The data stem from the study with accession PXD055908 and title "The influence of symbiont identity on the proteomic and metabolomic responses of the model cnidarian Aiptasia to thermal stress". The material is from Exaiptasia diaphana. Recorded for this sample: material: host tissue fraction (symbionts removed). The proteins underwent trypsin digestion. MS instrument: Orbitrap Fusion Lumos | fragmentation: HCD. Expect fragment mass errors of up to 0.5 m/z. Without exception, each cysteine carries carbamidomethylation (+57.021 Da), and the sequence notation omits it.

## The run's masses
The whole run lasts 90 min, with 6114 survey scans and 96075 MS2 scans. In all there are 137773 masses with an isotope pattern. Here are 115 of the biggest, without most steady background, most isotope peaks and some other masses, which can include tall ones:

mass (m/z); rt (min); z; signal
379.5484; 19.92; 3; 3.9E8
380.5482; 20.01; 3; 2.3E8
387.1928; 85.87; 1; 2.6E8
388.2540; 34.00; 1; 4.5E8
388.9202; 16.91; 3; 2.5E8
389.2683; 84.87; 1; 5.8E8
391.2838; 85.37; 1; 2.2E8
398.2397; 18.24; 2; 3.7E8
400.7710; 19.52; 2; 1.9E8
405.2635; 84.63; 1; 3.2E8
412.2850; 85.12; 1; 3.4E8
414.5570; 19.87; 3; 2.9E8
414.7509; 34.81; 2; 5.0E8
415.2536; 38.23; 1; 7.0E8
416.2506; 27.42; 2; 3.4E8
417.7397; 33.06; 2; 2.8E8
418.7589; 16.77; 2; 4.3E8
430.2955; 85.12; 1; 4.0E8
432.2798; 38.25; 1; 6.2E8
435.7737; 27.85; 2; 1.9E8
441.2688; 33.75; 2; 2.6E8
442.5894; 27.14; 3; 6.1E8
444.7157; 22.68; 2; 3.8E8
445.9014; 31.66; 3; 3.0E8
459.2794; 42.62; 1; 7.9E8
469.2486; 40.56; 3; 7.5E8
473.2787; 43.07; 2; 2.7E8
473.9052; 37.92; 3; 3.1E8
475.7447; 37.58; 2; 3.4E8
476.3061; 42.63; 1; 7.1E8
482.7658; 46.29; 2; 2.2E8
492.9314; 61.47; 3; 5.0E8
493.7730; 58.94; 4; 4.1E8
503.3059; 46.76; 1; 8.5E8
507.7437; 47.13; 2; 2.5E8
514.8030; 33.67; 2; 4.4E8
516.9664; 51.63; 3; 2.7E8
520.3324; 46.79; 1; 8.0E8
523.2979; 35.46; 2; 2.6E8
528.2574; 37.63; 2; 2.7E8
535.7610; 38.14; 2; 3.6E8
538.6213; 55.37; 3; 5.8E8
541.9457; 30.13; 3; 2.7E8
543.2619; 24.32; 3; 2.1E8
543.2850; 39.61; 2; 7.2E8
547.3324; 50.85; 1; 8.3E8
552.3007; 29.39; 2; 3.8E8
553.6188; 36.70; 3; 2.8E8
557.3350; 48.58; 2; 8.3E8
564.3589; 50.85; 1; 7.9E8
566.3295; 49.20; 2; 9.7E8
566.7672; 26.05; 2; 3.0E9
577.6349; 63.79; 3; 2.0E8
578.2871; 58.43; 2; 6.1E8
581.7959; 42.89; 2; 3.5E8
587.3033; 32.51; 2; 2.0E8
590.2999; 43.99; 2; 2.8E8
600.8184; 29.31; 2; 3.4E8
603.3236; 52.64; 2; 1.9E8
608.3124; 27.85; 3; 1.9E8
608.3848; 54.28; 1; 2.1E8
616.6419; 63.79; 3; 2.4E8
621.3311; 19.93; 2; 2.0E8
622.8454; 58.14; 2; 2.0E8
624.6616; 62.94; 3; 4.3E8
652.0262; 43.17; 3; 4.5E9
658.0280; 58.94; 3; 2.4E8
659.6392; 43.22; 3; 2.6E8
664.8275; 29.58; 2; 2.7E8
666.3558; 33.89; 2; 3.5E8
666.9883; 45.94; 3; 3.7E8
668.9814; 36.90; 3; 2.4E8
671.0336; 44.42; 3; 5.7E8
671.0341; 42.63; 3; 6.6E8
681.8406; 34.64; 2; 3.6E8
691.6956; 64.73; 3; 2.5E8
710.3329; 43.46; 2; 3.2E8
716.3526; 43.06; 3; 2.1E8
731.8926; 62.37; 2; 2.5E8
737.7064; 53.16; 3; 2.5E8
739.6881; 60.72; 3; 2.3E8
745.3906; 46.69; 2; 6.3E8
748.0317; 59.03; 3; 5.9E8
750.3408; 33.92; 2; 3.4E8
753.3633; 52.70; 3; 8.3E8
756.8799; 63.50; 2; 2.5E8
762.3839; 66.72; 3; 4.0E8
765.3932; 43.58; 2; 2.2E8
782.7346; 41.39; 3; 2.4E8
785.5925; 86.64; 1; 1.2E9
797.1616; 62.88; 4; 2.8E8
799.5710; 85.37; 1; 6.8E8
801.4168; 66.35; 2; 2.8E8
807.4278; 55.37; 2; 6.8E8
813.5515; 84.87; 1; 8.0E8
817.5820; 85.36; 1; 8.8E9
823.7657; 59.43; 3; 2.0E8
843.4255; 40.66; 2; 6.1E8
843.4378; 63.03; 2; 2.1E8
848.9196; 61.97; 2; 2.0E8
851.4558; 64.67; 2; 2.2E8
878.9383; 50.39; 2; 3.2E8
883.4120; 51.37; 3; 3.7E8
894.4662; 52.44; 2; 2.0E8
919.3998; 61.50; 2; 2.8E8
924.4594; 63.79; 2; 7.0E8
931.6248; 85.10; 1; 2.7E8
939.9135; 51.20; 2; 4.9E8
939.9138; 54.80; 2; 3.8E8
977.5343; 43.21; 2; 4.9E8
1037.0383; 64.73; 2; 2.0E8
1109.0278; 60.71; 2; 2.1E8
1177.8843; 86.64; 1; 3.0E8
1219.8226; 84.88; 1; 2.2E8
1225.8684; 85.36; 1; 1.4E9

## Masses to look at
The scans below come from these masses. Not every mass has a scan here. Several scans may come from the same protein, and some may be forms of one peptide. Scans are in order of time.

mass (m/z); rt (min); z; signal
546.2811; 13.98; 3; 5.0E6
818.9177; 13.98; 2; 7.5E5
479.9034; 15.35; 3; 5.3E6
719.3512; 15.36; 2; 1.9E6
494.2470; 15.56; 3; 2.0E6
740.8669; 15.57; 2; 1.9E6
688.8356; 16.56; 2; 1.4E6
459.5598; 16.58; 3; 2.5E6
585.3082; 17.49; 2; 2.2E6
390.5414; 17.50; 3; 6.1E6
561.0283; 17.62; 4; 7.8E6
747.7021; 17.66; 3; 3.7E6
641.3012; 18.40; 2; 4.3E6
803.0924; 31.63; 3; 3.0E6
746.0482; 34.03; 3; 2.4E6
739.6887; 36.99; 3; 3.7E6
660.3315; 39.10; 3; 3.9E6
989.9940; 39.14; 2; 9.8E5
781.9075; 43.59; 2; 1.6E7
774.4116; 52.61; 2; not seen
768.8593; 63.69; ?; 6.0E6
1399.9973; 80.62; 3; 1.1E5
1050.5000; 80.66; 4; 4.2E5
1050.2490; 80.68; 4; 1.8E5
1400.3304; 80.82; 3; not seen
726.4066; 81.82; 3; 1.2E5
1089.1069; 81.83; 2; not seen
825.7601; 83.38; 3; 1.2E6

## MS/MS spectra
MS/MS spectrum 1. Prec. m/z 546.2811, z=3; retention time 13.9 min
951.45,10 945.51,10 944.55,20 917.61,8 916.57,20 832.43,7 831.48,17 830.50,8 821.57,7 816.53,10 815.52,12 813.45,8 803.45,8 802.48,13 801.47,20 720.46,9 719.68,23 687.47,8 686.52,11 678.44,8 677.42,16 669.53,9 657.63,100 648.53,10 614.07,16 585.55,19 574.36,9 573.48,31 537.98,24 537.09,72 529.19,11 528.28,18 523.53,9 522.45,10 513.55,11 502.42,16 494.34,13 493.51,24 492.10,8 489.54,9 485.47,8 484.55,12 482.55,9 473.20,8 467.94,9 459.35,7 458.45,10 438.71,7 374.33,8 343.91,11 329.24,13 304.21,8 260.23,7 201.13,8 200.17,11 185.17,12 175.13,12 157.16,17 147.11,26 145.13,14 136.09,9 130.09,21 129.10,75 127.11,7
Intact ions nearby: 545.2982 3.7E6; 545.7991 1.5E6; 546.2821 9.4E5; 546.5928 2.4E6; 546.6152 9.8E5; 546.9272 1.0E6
Matches: {"AKYENDTEIAQAKR": 0.99}
Assignments: y1 +R 175.13 | y3 +AK 374.33 | y4 +Q 502.42 | y6 +IA 686.52 | y6++ 343.91 | y7 +E 815.52 | y8 +T 916.57 | y12++ 719.68 | b2 +AK 200.17 | b8 951.45 | y1-H2O 157.16 | y5 or y10++ 573.48 | immonium Y 136.09 | y8 isotope 917.61

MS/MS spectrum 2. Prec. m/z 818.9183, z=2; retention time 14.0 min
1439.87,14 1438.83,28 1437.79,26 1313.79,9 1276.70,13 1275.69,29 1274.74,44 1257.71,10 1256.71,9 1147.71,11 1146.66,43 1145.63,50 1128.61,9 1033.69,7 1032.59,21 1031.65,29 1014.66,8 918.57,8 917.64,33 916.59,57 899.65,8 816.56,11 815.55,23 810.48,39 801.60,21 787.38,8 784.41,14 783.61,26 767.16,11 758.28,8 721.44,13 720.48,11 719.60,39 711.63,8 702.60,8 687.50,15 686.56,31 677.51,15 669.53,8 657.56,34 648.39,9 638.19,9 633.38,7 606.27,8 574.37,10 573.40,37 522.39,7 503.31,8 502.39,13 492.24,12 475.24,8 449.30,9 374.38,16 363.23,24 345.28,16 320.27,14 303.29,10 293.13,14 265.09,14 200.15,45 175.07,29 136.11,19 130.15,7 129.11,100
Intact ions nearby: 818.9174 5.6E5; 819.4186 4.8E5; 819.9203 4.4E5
The same neutral mass as scan 1, at another charge and at about the same time. Shared peaks include that scan's b2, y1, y3, y4, y6, y7, y8 and y12++.
Matches: {"AKYENDTEIAQAKR": 0.99}
Assignments: y1 +R 175.07 | y2 +K 303.29 | y3 +A 374.38 | y4 +Q 502.39 | y5 +A 573.40 | y6 +I 686.56 | y7 +E 815.55 | y8 +T 916.59 | y9 +D 1031.65 | y10 +N 1145.63 | y11 +E 1274.74 | y12 +Y 1437.79 | y12++ 719.60 | y13++ +K 783.61 | b2 +AK 200.15 | b3 +Y 363.23 | b4 +E 492.24 | b5 +N 606.27 | b6 +D 721.44 | y6-NH3 669.53 | y8-NH3 899.65 | y9-NH3 1014.66 | y10-NH3 1128.61 | y11-H2O 1256.71 | y11-NH3 1257.71 | b3-H2O 345.28 | b4-NH3 475.24 | immonium Y 136.11 | y5 isotope 574.37 | y6 isotope 687.50 | y7 isotope 816.56 | y8 isotope 917.64 | y9 isotope 1032.59 | y10 isotope 1146.66 | y11 isotope 1275.69 | y12 isotope 1438.83

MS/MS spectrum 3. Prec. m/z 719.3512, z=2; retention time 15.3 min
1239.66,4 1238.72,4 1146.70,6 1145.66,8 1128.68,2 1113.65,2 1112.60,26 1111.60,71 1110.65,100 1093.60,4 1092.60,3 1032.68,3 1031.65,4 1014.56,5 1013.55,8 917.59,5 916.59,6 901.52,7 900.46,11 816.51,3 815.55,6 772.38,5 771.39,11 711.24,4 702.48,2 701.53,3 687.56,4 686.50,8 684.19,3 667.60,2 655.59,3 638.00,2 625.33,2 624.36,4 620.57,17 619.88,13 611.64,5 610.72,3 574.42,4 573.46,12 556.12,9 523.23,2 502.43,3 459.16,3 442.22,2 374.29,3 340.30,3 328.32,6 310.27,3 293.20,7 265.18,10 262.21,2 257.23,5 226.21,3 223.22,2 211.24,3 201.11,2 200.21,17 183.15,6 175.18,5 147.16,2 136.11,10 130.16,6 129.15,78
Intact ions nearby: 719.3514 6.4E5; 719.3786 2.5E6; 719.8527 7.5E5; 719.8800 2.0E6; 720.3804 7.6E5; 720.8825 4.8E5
Compared with scan 1, the neutral mass is about 199.13 Da lighter. Shared peaks include that scan's y1, y3, y4, y6, y7 and y8.
Matches: {"YENDTEIAQAKR": 0.90}
Assignments: y1 +R 175.18 | y3 +AK 374.29 | y4 +Q 502.43 | y6 +IA 686.50 | y7 +E 815.55 | y8 +T 916.59 | y9 +D 1031.65 | y10 +N 1145.66 | y11++ +E 638.00 | b2 +YE 293.20 | y9-H2O 1013.55 | y10-NH3 1128.68 | a2 265.18 | y5 or y10++ 573.46 | y6 isotope 687.56 | y7 isotope 816.51 | y8 isotope 917.59 | y9 isotope 1032.68 | y10 isotope 1146.70

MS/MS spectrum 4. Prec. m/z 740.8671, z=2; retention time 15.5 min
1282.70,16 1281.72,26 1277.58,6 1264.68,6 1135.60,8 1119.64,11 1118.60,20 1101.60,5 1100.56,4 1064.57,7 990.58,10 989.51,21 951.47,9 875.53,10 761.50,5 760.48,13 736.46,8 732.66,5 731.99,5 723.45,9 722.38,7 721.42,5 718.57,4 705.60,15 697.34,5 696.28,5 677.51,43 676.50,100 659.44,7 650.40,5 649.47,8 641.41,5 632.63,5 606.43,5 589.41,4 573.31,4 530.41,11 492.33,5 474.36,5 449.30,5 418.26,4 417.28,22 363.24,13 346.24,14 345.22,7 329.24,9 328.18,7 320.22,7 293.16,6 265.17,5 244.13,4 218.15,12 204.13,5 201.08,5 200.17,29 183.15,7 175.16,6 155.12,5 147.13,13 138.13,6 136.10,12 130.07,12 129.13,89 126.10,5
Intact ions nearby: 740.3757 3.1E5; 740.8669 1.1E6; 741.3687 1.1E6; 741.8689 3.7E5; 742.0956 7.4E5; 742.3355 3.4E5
Compared with scan 1, the neutral mass is about 156.10 Da lighter. Recurring here: scan 1's b2 and b8. Shifted by that mass: that scan's y3 to 218.15 (y2 here), y6 to 530.41 (y5 here), y7 to 659.44 (y6 here), y8 to 760.48 (y7 here).
Matches: {"AKYENDTEIAQAK": 0.99}
Assignments: y1 +K 147.13 | y2 +A 218.15 | y4 +AQ 417.28 | y5 +I 530.41 | y6 +E 659.44 | y7 +T 760.48 | y8 +D 875.53 | y9 +N 989.51 | y10 +E 1118.60 | y11 +Y 1281.72 | y12++ +K 705.60 | b2 +AK 200.17 | b3 +Y 363.24 | b4 +E 492.33 | b5 +N 606.43 | b6 +D 721.42 | b8 +TE 951.47 | b9 +I 1064.57 | b10 +A 1135.60 | y1-H2O 129.13 | y3-H2O 328.18 | y3-NH3 329.24 | y10-H2O 1100.56 | y10-NH3 1101.60 | y11-NH3 1264.68 | b2-NH3 183.15 | b3-H2O 345.22 | b4-H2O 474.36 | b5-NH3 589.41 | y3 or b3-NH3 346.24 | p-H2O++ 731.99 | immonium Y 136.10 | y4 isotope 418.26 | y7 isotope 761.50 | y9 isotope 990.58 | y10 isotope 1119.64 | y11 isotope 1282.70

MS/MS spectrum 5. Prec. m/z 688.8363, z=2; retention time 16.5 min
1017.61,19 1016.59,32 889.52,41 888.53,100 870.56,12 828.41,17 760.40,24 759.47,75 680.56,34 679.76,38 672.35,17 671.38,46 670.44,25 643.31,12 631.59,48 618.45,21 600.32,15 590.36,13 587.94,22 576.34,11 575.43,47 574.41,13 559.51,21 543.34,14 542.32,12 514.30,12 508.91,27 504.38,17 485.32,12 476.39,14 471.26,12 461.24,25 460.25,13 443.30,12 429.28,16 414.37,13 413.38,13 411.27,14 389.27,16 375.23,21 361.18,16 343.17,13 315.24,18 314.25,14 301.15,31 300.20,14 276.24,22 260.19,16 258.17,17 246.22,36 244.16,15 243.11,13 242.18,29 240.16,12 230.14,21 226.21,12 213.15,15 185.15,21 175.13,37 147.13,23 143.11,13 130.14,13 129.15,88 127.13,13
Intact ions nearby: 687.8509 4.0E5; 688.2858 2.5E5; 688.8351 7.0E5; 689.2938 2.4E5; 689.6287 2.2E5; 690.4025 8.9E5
Matches: {"DSGTKEALAEEAR": 0.99}
Assignments: y2 +AR 246.22 | y3 +E 375.23 | y4 +E 504.38 | y5 +A 575.43 | y7 +AL 759.47 | y8 +E 888.53 | y9 +K 1016.59 | y9++ 508.91 | y10++ +T 559.51 | y11++ +G 587.94 | y12++ +S 631.59 | b3 +DSG 260.19 | b4 +T 361.18 | b6 +KE 618.45 | y6-H2O 670.44 | b2-H2O 185.15 | b3-H2O 242.18 | b4-H2O 343.17 | b5-H2O 471.26 | b6-H2O 600.32 | a5 461.24 | a6 590.36 | a2 or y1 175.13 | b7-H2O or y6-NH3 671.38 | p-H2O++ 679.76 | y5 isotope 576.34 | y7 isotope 760.40 | y8 isotope 889.52 | y9 isotope 1017.61

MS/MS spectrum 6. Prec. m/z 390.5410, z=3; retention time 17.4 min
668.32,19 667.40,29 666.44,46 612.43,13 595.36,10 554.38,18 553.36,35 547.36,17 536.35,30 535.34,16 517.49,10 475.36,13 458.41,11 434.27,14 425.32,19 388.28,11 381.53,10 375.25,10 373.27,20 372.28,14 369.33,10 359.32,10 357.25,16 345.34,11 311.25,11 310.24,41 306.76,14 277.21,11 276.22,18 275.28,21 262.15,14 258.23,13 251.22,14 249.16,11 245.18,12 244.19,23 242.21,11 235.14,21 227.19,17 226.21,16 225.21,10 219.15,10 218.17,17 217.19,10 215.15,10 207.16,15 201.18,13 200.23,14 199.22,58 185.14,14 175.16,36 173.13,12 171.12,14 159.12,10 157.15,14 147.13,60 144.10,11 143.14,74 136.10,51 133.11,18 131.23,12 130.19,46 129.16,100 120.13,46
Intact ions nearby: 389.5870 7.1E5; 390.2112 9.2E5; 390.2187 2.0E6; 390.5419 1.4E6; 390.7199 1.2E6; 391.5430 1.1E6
Matches: {"GLCGGIHSGIAK": 0.99}
Assignments: y1 +K 147.13 | y2 +A 218.17 | y5 +SGI 475.36 | y6 +H 612.43 | y6++ 306.76 | b2 +GL 171.12 | y1-H2O 129.16 | a2 143.14 | y4 or b4 388.28

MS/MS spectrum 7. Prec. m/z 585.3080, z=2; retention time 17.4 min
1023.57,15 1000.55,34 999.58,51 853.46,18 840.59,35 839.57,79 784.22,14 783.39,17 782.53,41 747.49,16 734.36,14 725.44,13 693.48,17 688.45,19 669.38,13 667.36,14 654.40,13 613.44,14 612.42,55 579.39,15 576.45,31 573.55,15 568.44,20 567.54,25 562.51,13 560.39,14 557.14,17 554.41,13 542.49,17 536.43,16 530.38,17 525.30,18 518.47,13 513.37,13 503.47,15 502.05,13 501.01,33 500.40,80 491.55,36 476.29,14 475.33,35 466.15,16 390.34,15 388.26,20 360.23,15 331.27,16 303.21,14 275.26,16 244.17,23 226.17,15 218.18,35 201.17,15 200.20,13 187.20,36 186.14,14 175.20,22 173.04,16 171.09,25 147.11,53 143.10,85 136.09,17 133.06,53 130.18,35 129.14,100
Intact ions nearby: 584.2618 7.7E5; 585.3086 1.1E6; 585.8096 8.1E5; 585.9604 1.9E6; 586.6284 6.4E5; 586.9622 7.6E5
Same neutral mass as scan 6, in a different charge state and at about the same time. The peaks in common include that scan's b2, y1, y2, y5 and y6.
Matches: {"GLCGGIHSGIAK": 0.99}
Assignments: y1 +K 147.11 | y2 +A 218.18 | y5 +SGI 475.33 | y6 +H 612.42 | y7 +I 725.44 | y8 +G 782.53 | y9 +G 839.57 | y10 +C 999.58 | y10++ 500.40 | y11++ +L 557.14 | b2 +GL 171.09 | b11 1023.57 | y1-H2O 129.14 | y2-H2O 200.20 | y2-NH3 201.17 | a2 143.10 | a3 303.21 | a4 360.23 | a6 530.38 | a7 667.36 | y3 or b3 331.27 | b4 or y4 388.26 | p-H2O++ 576.45 | y5 isotope 476.29 | y6 isotope 613.44 | y8 isotope 783.39 | y9 isotope 840.59 | y10 isotope 1000.55

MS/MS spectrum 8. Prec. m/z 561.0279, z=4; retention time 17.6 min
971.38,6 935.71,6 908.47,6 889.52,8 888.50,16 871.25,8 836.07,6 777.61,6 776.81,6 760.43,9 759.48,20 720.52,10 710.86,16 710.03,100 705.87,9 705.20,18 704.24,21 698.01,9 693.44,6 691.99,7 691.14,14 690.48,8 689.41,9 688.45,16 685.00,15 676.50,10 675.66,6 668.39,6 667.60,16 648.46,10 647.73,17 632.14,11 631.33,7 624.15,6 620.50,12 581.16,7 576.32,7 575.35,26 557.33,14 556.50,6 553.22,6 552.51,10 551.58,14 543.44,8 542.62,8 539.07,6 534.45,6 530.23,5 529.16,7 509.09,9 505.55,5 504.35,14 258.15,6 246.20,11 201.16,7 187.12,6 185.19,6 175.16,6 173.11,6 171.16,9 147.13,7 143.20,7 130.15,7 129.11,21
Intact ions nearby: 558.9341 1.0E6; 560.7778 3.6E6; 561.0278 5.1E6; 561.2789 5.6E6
Matches: {"IGEAEAHRDSGTKEALAEEAR with an M+1 precursor": 0.99}
Assignments: y1 +R 175.16 | y2 +A 246.20 | y4 +EE 504.35 | y5 +A 575.35 | y6 +L 688.45 | y7 +A 759.48 | y8 +E 888.50 | y9++ +K 509.09 | y12++ +SGT 631.33 | y16++ 871.25 | y17++ +E 935.71 | y18+++ +A 647.73 | y20+++ +GE 710.03 | b2 +IG 171.16 | a2 143.20 | y5-H2O or y15+++ 557.33 | y5 isotope 576.32 | y6 isotope 689.41 | y7 isotope 760.43 | y8 isotope 889.52

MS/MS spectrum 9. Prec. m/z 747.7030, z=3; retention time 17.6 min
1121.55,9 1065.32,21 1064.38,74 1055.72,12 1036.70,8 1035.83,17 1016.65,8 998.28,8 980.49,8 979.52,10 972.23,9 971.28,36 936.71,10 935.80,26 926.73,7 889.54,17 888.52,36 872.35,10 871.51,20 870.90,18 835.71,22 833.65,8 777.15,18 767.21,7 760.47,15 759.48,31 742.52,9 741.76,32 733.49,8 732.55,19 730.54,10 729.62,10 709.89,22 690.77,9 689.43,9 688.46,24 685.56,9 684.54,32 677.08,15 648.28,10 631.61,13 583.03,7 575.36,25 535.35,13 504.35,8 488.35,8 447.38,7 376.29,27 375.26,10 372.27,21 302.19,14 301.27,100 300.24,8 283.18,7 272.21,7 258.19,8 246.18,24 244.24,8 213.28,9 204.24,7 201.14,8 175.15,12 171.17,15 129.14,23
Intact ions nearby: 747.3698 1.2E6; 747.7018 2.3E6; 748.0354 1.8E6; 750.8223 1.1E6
Matches: {"IGEAEAHRDSGTKEALAEEAR with an M+1 precursor": 0.99}
Assignments: y1 +R 175.15 | y2 +A 246.18 | y3 +E 375.26 | y4 +E 504.35 | y5 +A 575.36 | y6 +L 688.46 | y7 +A 759.48 | y8 +E 888.52 | y9 +K 1016.65 | y12++ +SGT 631.61 | y14++ +RD 767.21 | y15++ +H 835.71 | y16++ +A 870.90 | y17++ +E 935.80 | y18++ +A 971.28 | y19++ +E 1035.83 | y19+++ 690.77 | y20++ +G 1064.38 | y20+++ 709.89 | b2 +IG 171.17 | b3 +E 300.24 | b9 979.52 | b13++ 677.08 | b15++ +EA 777.15 | b16++ +L 833.65 | b19++ +AEE 998.28 | y17-H2O++ 926.73 | b3-NH3 283.18 | b14-H2O++ 732.55 | a3 272.21 | y6 isotope 689.43 | y7 isotope 760.47 | y8 isotope 889.54 | b9 isotope 980.49

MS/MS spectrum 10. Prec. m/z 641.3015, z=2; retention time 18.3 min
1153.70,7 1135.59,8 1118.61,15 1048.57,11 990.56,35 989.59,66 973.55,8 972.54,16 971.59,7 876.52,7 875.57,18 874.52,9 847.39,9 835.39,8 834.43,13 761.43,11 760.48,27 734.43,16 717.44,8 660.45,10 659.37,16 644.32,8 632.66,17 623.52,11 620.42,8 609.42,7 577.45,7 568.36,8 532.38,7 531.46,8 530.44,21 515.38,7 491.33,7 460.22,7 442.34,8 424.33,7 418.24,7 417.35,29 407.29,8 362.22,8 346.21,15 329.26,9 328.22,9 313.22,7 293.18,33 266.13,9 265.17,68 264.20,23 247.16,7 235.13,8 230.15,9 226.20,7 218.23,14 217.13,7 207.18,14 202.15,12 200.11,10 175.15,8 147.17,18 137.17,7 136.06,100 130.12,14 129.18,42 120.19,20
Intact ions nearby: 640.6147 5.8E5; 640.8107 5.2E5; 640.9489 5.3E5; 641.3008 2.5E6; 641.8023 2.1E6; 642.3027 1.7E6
Relative to scan 3, this peptide measures about 156.10 Da lighter. Recurring here: scan 3's b2. Moved by the same mass: that scan's y3 to 218.23 (y2 here), y4 to 346.21 (y3 here), y6 to 530.44 (y5 here), y7 to 659.37 (y6 here), y8 to 760.48 (y7 here).
Matches: {"YENDTEIAQAK": 0.99}
Assignments: y1 +K 147.17 | y2 +A 218.23 | y3 +Q 346.21 | y4 +A 417.35 | y5 +I 530.44 | y6 +E 659.37 | y7 +T 760.48 | y8 +D 875.57 | y9 +N 989.59 | y10 +E 1118.61 | b2 +YE 293.18 | b3 +N 407.29 | b10 1135.59 | y1-H2O 129.18 | y3-H2O 328.22 | y3-NH3 329.26 | y9-H2O 971.59 | y9-NH3 972.54 | b6-H2O 734.43 | b7-H2O 847.39 | a2 265.17 | p-H2O++ 632.66 | y4 isotope 418.24 | y5 isotope 531.46 | y7 isotope 761.43 | y8 isotope 876.52 | y9-NH3 isotope 973.55 | y9 isotope 990.56

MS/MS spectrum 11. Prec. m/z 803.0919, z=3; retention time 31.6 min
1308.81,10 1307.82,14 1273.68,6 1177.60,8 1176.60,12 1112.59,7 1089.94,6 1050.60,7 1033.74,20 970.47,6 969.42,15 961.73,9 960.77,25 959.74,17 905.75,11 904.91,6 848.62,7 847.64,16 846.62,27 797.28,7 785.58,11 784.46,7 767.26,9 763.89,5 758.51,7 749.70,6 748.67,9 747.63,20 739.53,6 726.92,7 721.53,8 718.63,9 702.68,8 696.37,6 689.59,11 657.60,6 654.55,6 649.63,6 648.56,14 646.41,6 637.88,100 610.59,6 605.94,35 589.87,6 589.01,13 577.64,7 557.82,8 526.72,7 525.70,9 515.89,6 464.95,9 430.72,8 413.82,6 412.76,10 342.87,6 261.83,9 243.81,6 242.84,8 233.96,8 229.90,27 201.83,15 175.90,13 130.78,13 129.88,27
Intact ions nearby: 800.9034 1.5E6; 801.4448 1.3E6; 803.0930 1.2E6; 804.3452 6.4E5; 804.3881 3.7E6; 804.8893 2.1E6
Matches: {"VEIKQDEEKPNHLVVAISSDR with an M+1 precursor": 0.98}
Assignments: y6 648.56 | y7 +V 747.63 | y8 +V 846.62 | y9 +L 959.74 | y11++ +NH 605.94 | y12 +P 1307.82 | y12++ 654.55 | y13++ +K 718.63 | y17++ 969.42 | y19++ +IK 1089.94 | y6 isotope 649.63 | y7 isotope 748.67 | y12 isotope 1308.81

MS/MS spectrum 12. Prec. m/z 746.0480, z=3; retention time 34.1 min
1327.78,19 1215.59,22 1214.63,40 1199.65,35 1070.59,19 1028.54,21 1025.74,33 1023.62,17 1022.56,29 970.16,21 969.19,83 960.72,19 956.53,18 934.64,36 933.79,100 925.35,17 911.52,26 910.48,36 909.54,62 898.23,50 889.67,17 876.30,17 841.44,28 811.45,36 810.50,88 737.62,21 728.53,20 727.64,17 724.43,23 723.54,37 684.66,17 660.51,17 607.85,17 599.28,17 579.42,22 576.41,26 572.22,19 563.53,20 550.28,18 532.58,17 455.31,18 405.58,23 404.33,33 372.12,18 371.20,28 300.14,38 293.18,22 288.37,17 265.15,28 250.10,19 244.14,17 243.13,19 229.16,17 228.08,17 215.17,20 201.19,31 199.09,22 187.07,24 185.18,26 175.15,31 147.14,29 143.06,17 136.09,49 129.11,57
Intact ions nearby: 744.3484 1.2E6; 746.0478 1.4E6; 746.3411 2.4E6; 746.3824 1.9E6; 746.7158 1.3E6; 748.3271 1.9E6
Matches: {"ADLAANTDRNTAIVSFGDKTR": 0.99}
Assignments: y1 +R 175.15 | y3 +KT 404.33 | y5 +GD 576.41 | y6 +F 723.54 | y7 +S 810.50 | y8 +V 909.54 | y8++ 455.31 | y16++ 898.23 | y17++ +A 933.79 | y18++ +A 969.19 | y19++ +L 1025.74 | b2 +AD 187.07 | b3 +L 300.14 | b4 +A 371.20 | b11++ 572.22 | b12 +A 1214.63 | b12++ 607.85 | b13 +I 1327.78 | b11-H2O++ 563.53 | y9 or b20-H2O++ 1022.56 | y6 isotope 724.43 | y7 isotope 811.45 | y8 isotope 910.48 | b12 isotope 1215.59

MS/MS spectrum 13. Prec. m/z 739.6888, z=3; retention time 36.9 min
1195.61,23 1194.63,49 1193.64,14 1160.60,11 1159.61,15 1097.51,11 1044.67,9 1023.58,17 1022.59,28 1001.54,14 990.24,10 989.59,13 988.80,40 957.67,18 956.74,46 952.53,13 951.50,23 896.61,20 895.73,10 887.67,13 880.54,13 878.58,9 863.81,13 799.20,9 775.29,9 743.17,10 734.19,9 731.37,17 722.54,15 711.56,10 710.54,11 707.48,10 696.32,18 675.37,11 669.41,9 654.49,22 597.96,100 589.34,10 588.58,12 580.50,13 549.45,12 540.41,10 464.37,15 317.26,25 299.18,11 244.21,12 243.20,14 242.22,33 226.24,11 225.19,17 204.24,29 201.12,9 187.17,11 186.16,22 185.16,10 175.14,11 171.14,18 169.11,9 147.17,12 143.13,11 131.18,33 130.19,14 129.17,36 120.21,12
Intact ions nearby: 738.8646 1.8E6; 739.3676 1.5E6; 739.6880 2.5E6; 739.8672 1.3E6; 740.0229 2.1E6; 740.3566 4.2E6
Matches: {"IQGQNQEM[Oxidation]LHAACQQFLGK": 0.99}
Assignments: y1 +K 147.17 | y2 +G 204.24 | y3 +L 317.26 | y4 +F 464.37 | y7 +CQQ 880.54 | y8 +A 951.50 | y9 +A 1022.59 | y10 +H 1159.61 | y10++ 580.50 | y12++ +M[Oxidation]L 710.54 | y15+++ +NQE 597.96 | y17++ +GQ 988.80 | b2 +IQ 242.22 | b3 +G 299.18 | y1-H2O 129.17 | y2-H2O 186.16 | b2-NH3 225.19 | b6 or b12++ 669.41 | immonium F 120.21 | y8 isotope 952.53 | y9 isotope 1023.58 | y10 isotope 1160.60

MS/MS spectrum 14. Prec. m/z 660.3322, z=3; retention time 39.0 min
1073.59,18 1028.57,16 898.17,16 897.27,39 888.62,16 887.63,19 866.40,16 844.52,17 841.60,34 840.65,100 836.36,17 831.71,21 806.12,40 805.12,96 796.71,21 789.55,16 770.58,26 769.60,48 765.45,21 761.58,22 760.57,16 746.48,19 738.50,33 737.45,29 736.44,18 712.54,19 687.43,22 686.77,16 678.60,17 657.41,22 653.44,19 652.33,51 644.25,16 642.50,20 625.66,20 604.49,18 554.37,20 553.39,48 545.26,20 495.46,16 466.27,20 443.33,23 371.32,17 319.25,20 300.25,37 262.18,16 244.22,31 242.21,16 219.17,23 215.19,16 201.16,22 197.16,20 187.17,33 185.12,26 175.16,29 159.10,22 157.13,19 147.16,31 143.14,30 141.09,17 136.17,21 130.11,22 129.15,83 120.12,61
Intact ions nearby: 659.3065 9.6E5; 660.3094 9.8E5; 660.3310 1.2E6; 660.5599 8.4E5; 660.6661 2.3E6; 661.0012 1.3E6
Compared with scan 12, the neutral mass is about 257.15 Da lighter. Recurring here: that scan's b2, b3 and b4. Moved by the same mass: scan 12's y3 to 147.16 (y1 here), y5 to 319.25 (y3 here), y6 to 466.27 (y4 here), y7 to 553.39 (y5 here), y8 to 652.33 (y6 here).
Matches: {"ADLAANTDRNTAIVSFGDK": 0.99}
Assignments: y1 +K 147.16 | y2 +D 262.18 | y3 +G 319.25 | y4 +F 466.27 | y5 +S 553.39 | y6 +V 652.33 | y7 +I 765.45 | y11++ 604.49 | y13++ +TD 712.54 | y14++ +N 769.60 | y15++ +A 805.12 | y16++ +A 840.65 | y17++ +L 897.27 | b2 +AD 187.17 | b3 +L 300.25 | b4 +A 371.32 | b7 +ANT 657.41 | y1-H2O 129.15 | y2-H2O 244.22 | y14-H2O++ 760.57 | a2 159.10 | immonium F 120.12 | y5 isotope 554.37 | y6 isotope 653.44

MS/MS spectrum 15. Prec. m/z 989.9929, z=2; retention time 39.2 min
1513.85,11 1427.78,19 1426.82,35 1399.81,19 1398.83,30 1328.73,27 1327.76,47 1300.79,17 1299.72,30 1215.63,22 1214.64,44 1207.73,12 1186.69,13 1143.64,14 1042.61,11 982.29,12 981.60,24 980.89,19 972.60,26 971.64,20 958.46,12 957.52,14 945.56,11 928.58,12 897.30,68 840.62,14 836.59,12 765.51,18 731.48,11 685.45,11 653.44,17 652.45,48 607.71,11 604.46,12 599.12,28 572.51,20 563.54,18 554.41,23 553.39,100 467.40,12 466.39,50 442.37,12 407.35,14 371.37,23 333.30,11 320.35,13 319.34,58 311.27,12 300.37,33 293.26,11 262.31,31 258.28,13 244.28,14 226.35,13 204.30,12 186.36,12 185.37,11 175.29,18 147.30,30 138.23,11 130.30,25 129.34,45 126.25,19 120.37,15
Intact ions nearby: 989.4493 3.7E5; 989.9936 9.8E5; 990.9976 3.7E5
The same neutral mass as scan 14, at another charge and at about the same time. Shared peaks include that scan's y3, y4, y5, y6, y7, y11++, y16++ and y17++.
Matches: {"ADLAANTDRNTAIVSFGDK": 0.99}
Assignments: y1 +K 147.30 | y2 +D 262.31 | y3 +G 319.34 | y4 +F 466.39 | y5 +S 553.39 | y6 +V 652.45 | y7 +I 765.51 | y8 +A 836.59 | y11 +RNT 1207.73 | y11++ 604.46 | y16++ 840.62 | y17++ +L 897.30 | b3 +ADL 300.37 | b4 +A 371.37 | b5 +A 442.37 | b9 928.58 | b10 +N 1042.61 | b11 +T 1143.64 | b11++ 572.51 | b12 +A 1214.64 | b13 +I 1327.76 | b14 +V 1426.82 | b15 +S 1513.85 | y1-H2O 129.34 | y2-H2O 244.28 | a12 1186.69 | immonium F 120.37 | y4 isotope 467.40 | y5 isotope 554.41 | y6 isotope 653.44 | b12 isotope 1215.63 | b13 isotope 1328.73 | b14 isotope 1427.78

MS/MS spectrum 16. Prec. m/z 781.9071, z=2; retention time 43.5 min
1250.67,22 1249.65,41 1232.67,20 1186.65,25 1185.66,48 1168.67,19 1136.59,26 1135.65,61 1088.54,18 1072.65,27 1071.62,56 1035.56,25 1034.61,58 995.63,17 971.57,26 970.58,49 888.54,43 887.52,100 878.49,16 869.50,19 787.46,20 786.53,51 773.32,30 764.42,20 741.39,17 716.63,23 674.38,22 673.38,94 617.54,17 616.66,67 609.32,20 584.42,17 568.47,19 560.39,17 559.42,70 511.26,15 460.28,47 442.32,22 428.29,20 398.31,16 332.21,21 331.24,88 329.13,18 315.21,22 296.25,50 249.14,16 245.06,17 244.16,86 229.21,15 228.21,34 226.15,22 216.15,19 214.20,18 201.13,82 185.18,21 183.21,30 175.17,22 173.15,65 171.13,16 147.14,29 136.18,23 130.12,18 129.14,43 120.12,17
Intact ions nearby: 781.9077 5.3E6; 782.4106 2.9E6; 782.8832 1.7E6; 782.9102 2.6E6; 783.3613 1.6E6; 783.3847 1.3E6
Matches: {"ISLNTM[Oxidation]TLNVESPK": 0.99}
Assignments: y1 +K 147.14 | y2 +P 244.16 | y3 +S 331.24 | y4 +E 460.28 | y5 +V 559.42 | y6 +N 673.38 | y7 +L 786.53 | y8 +T 887.52 | y9 +M[Oxidation] 1034.61 | y10 +T 1135.65 | y10++ 568.47 | y11 +N 1249.65 | b2 +IS 201.13 | b4 +LN 428.29 | b11 1232.67 | y1-H2O 129.14 | y2-H2O 226.15 | y4-H2O 442.32 | y8-H2O 869.50 | b2-H2O 183.21 | b3-H2O 296.25 | b5-H2O 511.26 | a2 173.15 | y5 isotope 560.39 | y6 isotope 674.38 | y7 isotope 787.46 | y8 isotope 888.54 | y9 isotope 1035.56 | y10 isotope 1136.59 | y11 isotope 1250.67

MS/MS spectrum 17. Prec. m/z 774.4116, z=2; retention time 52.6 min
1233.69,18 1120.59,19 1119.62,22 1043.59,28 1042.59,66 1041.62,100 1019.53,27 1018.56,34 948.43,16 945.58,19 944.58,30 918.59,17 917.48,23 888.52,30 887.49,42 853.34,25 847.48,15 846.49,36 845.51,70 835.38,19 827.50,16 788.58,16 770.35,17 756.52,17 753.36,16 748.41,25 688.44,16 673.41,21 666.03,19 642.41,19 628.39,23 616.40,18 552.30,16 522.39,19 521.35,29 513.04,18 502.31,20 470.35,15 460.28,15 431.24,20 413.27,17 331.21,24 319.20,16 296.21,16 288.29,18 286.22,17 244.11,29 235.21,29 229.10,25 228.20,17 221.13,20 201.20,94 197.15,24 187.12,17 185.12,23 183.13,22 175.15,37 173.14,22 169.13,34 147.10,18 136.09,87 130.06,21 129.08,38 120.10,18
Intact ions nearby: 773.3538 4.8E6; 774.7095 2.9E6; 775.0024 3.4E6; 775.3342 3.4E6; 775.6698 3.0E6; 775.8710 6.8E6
Matches: {"ISLNTMTLNVESPK with an M+1 precursor": 0.99}
Assignments: y1 +K 147.10 | y2 +P 244.11 | y3 +S 331.21 | y4 +E 460.28 | y6 +NV 673.41 | y8 +TL 887.49 | y9 +M 1018.56 | y10 +T 1119.62 | y11 +N 1233.69 | b2 +IS 201.20 | y1-H2O 129.08 | b2-H2O 183.13 | b3-H2O 296.21 | b6-H2O 642.41 | a2 173.14 | a3 286.22 | y8 isotope 888.52 | y9 isotope 1019.53 | y10 isotope 1120.59

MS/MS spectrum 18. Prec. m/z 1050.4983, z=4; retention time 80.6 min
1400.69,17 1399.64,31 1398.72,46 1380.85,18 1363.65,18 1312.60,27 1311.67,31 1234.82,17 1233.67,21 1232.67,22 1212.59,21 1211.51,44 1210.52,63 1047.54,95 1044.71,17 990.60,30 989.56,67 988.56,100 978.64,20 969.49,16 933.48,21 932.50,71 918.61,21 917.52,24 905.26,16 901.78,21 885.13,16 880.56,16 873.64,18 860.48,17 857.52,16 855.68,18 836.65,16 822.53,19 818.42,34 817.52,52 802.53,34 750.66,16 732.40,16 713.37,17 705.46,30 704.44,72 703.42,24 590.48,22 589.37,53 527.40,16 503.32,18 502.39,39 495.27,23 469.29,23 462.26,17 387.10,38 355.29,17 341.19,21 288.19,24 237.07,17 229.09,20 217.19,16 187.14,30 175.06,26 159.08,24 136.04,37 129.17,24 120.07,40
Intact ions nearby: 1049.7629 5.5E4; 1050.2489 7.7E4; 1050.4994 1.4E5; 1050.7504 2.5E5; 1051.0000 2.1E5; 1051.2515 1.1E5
Matches: {"SVVSFKPTAAPFFSFDNLNNATEDSLSTYDDLDSDVIR with an M+1 precursor": 0.80}
Assignments: y1 +R 175.06 | y2 +I 288.19 | y4 +DV 502.39 | y5 +S 589.37 | y6 +D 704.44 | y7 +L 817.52 | y8 +D 932.50 | y9 +D 1047.54 | y10 +Y 1210.52 | y11 +T 1311.67 | y12 +S 1398.72 | y15++ +DSL 857.52 | b2 +SV 187.14 | b9 917.52 | b10 +A 988.56 | b10++ 495.27 | b12 +PF 1232.67 | b18++ 978.64 | b4-H2O 355.29 | a2 159.08 | immonium F 120.07 | immonium Y 136.04 | y5 isotope 590.48 | y6 isotope 705.46 | y7 isotope 818.42 | y8 isotope 933.48 | b10 isotope 989.56 | y10 isotope 1211.51 | b12 isotope 1233.67 | y11 isotope 1312.60 | y12 isotope 1399.64

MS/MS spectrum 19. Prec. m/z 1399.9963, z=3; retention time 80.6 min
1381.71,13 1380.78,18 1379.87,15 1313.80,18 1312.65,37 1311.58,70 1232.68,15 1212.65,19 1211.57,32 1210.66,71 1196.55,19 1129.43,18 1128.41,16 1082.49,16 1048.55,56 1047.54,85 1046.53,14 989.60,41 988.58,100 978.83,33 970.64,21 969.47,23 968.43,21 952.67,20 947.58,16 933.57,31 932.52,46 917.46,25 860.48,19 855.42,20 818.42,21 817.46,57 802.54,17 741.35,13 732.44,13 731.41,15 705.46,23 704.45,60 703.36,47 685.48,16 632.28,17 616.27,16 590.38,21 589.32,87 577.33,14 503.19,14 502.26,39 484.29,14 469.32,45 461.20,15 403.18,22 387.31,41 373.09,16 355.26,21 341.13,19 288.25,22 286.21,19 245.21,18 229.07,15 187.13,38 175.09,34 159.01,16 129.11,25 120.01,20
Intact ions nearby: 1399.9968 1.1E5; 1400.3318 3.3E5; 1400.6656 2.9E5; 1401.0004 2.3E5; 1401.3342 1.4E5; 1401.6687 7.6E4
Matches: {"SVVSFKPTAAPFFSFDNLNNATEDSLSTYDDLDSDVIR": 0.99}
Assignments: y1 +R 175.09 | y2 +I 288.25 | y3 +V 387.31 | y4 +D 502.26 | y5 +S 589.32 | y6 +D 704.45 | y7 +L 817.46 | y8 +D 932.52 | y9 +D 1047.54 | y10 +Y 1210.66 | y11 +T 1311.58 | b2 +SV 187.13 | b3 +V 286.21 | b9 917.46 | b10 +A 988.58 | b12 +PF 1232.68 | b13 +F 1379.87 | b18++ 978.83 | b21++ +NNA 1128.41 | y4-H2O 484.29 | b4-H2O 355.26 | b4 or b7++ 373.09 | immonium F 120.01 | y4 isotope 503.19 | y5 isotope 590.38 | y6 isotope 705.46 | y7 isotope 818.42 | y8 isotope 933.57 | b10 isotope 989.60 | y9 isotope 1048.55 | y10 isotope 1211.57 | y11 isotope 1312.65

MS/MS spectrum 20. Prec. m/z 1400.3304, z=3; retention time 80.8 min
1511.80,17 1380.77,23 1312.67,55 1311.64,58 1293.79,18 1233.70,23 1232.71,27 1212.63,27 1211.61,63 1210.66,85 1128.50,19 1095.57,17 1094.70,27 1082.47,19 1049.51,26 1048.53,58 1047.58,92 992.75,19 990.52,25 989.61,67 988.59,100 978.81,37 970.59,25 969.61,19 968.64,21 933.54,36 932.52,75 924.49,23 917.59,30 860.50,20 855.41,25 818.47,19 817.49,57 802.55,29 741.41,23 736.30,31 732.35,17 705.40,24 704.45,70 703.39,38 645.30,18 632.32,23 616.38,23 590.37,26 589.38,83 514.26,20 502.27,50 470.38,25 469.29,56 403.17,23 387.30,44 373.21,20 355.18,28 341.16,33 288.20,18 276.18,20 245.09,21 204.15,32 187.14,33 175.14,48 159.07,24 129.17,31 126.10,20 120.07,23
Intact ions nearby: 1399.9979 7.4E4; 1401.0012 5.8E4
Matches: {"SVVSFKPTAAPFFSFDNLNNATEDSLSTYDDLDSDVIR with an M+1 precursor": 0.95}
Assignments: y1 +R 175.14 | y2 +I 288.20 | y3 +V 387.30 | y4 +D 502.27 | y5 +S 589.38 | y6 +D 704.45 | y7 +L 817.49 | y8 +D 932.52 | y9 +D 1047.58 | y10 +Y 1210.66 | y11 +T 1311.64 | y13 +LS 1511.80 | b2 +SV 187.14 | b4 +VS 373.21 | b9 917.59 | b10 +A 988.59 | b12 +PF 1232.71 | b18++ 978.81 | b21++ +NNA 1128.50 | y12-H2O 1380.77 | b4-H2O 355.18 | b10-H2O 970.59 | a2 159.07 | immonium F 120.07 | y5 isotope 590.37 | y6 isotope 705.40 | y7 isotope 818.47 | y8 isotope 933.54 | b10 isotope 989.61 | y9 isotope 1048.53 | y10 isotope 1211.61 | b12 isotope 1233.70 | y11 isotope 1312.67

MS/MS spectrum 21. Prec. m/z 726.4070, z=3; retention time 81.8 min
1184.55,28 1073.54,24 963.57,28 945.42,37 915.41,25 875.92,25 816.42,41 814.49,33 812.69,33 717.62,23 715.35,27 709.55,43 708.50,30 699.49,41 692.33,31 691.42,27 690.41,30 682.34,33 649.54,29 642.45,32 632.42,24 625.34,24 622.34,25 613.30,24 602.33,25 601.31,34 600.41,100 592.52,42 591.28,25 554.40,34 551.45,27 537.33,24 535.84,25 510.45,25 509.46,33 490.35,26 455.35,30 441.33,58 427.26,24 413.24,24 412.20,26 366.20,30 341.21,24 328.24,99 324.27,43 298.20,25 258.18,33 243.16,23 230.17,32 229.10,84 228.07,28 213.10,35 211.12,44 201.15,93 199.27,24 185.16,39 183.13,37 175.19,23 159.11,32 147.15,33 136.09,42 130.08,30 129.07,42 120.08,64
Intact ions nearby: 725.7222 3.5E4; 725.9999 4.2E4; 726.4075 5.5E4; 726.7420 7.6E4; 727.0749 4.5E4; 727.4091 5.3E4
Matches: {"DLVLLPLLVQQETDPDIQK": 0.99}
Assignments: y1 +K 147.15 | y5 600.41 | y6 +D 715.35 | y7 +T 816.42 | y8 +E 945.42 | y9 +Q 1073.54 | y9++ 537.33 | y14++ 812.69 | b2 +DL 229.10 | b3 +V 328.24 | b4 +L 441.33 | b5 +L 554.40 | y10-NH3 1184.55 | b2-H2O 211.12 | a2 201.15

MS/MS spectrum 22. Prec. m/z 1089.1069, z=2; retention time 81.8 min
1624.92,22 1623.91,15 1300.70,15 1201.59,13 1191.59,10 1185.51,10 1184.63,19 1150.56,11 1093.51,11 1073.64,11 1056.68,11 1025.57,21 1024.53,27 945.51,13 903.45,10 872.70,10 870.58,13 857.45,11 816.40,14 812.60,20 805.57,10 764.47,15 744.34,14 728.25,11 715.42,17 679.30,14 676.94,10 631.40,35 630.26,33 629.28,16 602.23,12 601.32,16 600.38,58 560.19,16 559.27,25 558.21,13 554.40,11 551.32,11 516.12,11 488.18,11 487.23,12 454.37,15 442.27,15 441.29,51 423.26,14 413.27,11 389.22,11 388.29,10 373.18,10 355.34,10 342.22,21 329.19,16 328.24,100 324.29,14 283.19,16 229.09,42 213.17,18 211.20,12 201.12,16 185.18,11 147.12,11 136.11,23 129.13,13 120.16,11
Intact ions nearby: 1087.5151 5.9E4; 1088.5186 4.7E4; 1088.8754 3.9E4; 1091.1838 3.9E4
The same neutral mass as scan 21, at another charge and at about the same time. Shared peaks include that scan's b5, y1, y5, y6, y7, y8, y9 and y14++.
Matches: {"DLVLLPLLVQQETDPDIQK": 0.99}
Assignments: y1 +K 147.12 | y3 +IQ 388.29 | y5 +PD 600.38 | y6 +D 715.42 | y7 +T 816.40 | y8 +E 945.51 | y9 +Q 1073.64 | y10 +Q 1201.59 | y11 +V 1300.70 | y14 +PLL 1623.91 | y14++ 812.60 | b2 +DL 229.09 | b3 +V 328.24 | b4 +L 441.29 | b5 +L 554.40 | b7 +PL 764.47 | y1-H2O 129.13 | b2-H2O 211.20 | b4-H2O 423.26 | a2 201.12 | a4 413.27 | b4 isotope 442.27 | y5 isotope 601.32

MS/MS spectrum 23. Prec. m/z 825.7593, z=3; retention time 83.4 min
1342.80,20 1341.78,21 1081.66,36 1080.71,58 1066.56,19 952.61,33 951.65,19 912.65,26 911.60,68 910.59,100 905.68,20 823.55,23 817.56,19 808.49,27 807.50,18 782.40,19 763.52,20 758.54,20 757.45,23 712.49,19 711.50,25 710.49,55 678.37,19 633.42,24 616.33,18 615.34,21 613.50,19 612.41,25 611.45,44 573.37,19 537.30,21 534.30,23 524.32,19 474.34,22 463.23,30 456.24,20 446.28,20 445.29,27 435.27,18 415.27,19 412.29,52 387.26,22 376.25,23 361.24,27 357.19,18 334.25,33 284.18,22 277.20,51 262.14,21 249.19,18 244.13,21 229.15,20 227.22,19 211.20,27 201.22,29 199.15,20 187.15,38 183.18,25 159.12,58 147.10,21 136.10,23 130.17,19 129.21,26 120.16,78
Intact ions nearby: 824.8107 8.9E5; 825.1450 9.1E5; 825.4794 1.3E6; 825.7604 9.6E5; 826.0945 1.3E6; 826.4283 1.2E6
Matches: {"SVFEVASSDLVNM[Oxidation]GISIVSYTIK": 0.99}
Assignments: y1 +K 147.10 | y3 +TI 361.24 | y4 +Y 524.32 | y5 +S 611.45 | y6 +V 710.49 | y7 +I 823.55 | y7++ 412.29 | y8 +S 910.59 | y10 +GI 1080.71 | y12 +NM[Oxidation] 1341.78 | b2 +SV 187.15 | b3 +F 334.25 | b4 +E 463.23 | b6 +VA 633.42 | b8 +SS 807.50 | y1-H2O 129.21 | b4-H2O 445.29 | b6-H2O 615.34 | a2 159.12 | a4 435.27 | immonium F 120.16 | immonium Y 136.10 | y6 isotope 711.50 | y8 isotope 911.60 | y10 isotope 1081.66 | y12 isotope 1342.80

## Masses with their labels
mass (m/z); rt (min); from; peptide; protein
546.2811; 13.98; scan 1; AKYENDTEIAQAKR; Band 7 domain-containing protein (A0A913XN71)
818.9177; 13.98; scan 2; AKYENDTEIAQAKR; Band 7 domain-containing protein (A0A913XN71)
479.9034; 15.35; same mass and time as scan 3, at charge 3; YENDTEIAQAKR; Band 7 domain-containing protein (A0A913XN71)
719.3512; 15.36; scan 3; YENDTEIAQAKR; Band 7 domain-containing protein (A0A913XN71)
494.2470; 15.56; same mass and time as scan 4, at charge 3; AKYENDTEIAQAK; Band 7 domain-containing protein (A0A913XN71)
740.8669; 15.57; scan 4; AKYENDTEIAQAK; Band 7 domain-containing protein (A0A913XN71)
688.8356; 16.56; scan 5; DSGTKEALAEEAR; Band 7 domain-containing protein (A0A913XN71)
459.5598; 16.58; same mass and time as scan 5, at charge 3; DSGTKEALAEEAR; Band 7 domain-containing protein (A0A913XN71)
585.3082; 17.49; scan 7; GLCGGIHSGIAK; ATP synthase subunit gamma (A0A913X804)
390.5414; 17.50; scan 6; GLCGGIHSGIAK; ATP synthase subunit gamma (A0A913X804)
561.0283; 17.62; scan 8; IGEAEAHRDSGTKEALAEEAR with an M+1 precursor; Band 7 domain-containing protein (A0A913XN71)
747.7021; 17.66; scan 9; IGEAEAHRDSGTKEALAEEAR with an M+1 precursor; Band 7 domain-containing protein (A0A913XN71)
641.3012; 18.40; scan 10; YENDTEIAQAK; Band 7 domain-containing protein (A0A913XN71)
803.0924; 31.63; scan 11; VEIKQDEEKPNHLVVAISSDR with an M+1 precursor; ATP synthase subunit gamma (A0A913X804)
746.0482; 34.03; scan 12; ADLAANTDRNTAIVSFGDKTR; ATP synthase subunit gamma (A0A913X804)
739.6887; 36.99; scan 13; IQGQNQEM[Oxidation]LHAACQQFLGK; Band 7 domain-containing protein (A0A913XN71)
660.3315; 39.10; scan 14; ADLAANTDRNTAIVSFGDK; ATP synthase subunit gamma (A0A913X804)
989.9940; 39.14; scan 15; ADLAANTDRNTAIVSFGDK; ATP synthase subunit gamma (A0A913X804)
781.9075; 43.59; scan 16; ISLNTM[Oxidation]TLNVESPK; Band 7 domain-containing protein (A0A913XN71)
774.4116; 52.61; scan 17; ISLNTMTLNVESPK with an M+1 precursor; Band 7 domain-containing protein (A0A913XN71)
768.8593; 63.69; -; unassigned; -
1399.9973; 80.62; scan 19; SVVSFKPTAAPFFSFDNLNNATEDSLSTYDDLDSDVIR; ATP synthase subunit gamma (A0A913X804)
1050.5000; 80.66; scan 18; SVVSFKPTAAPFFSFDNLNNATEDSLSTYDDLDSDVIR with an M+1 precursor (uncertain); ATP synthase subunit gamma (A0A913X804), if the peptide is right
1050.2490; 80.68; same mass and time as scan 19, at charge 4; SVVSFKPTAAPFFSFDNLNNATEDSLSTYDDLDSDVIR; ATP synthase subunit gamma (A0A913X804)
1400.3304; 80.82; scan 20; SVVSFKPTAAPFFSFDNLNNATEDSLSTYDDLDSDVIR with an M+1 precursor; ATP synthase subunit gamma (A0A913X804)
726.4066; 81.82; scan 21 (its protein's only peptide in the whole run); DLVLLPLLVQQETDPDIQK; MED8 (rests on one peptide)
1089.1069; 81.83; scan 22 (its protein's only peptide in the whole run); DLVLLPLLVQQETDPDIQK; MED8 (rests on one peptide)
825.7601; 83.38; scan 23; SVFEVASSDLVNM[Oxidation]GISIVSYTIK; Band 7 domain-containing protein (A0A913XN71)

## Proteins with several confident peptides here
- Scans 1, 2, 3, 4, 5, 8, 9, 10, 13, 16, 17 and 23: 9 peptides of Band 7 domain-containing protein (A0A913XN71). These scans cover residues 43-56, 75-93, 132-154, 180-200 and 203-216 of its 428 residues.
- Scans 6, 7, 11, 12, 14, 15, 19 and 20: 5 peptides of ATP synthase subunit gamma (A0A913X804). These scans cover residues 79-111, 115-135 and 189-226 of its 296 residues. Scan 18 may belong here too.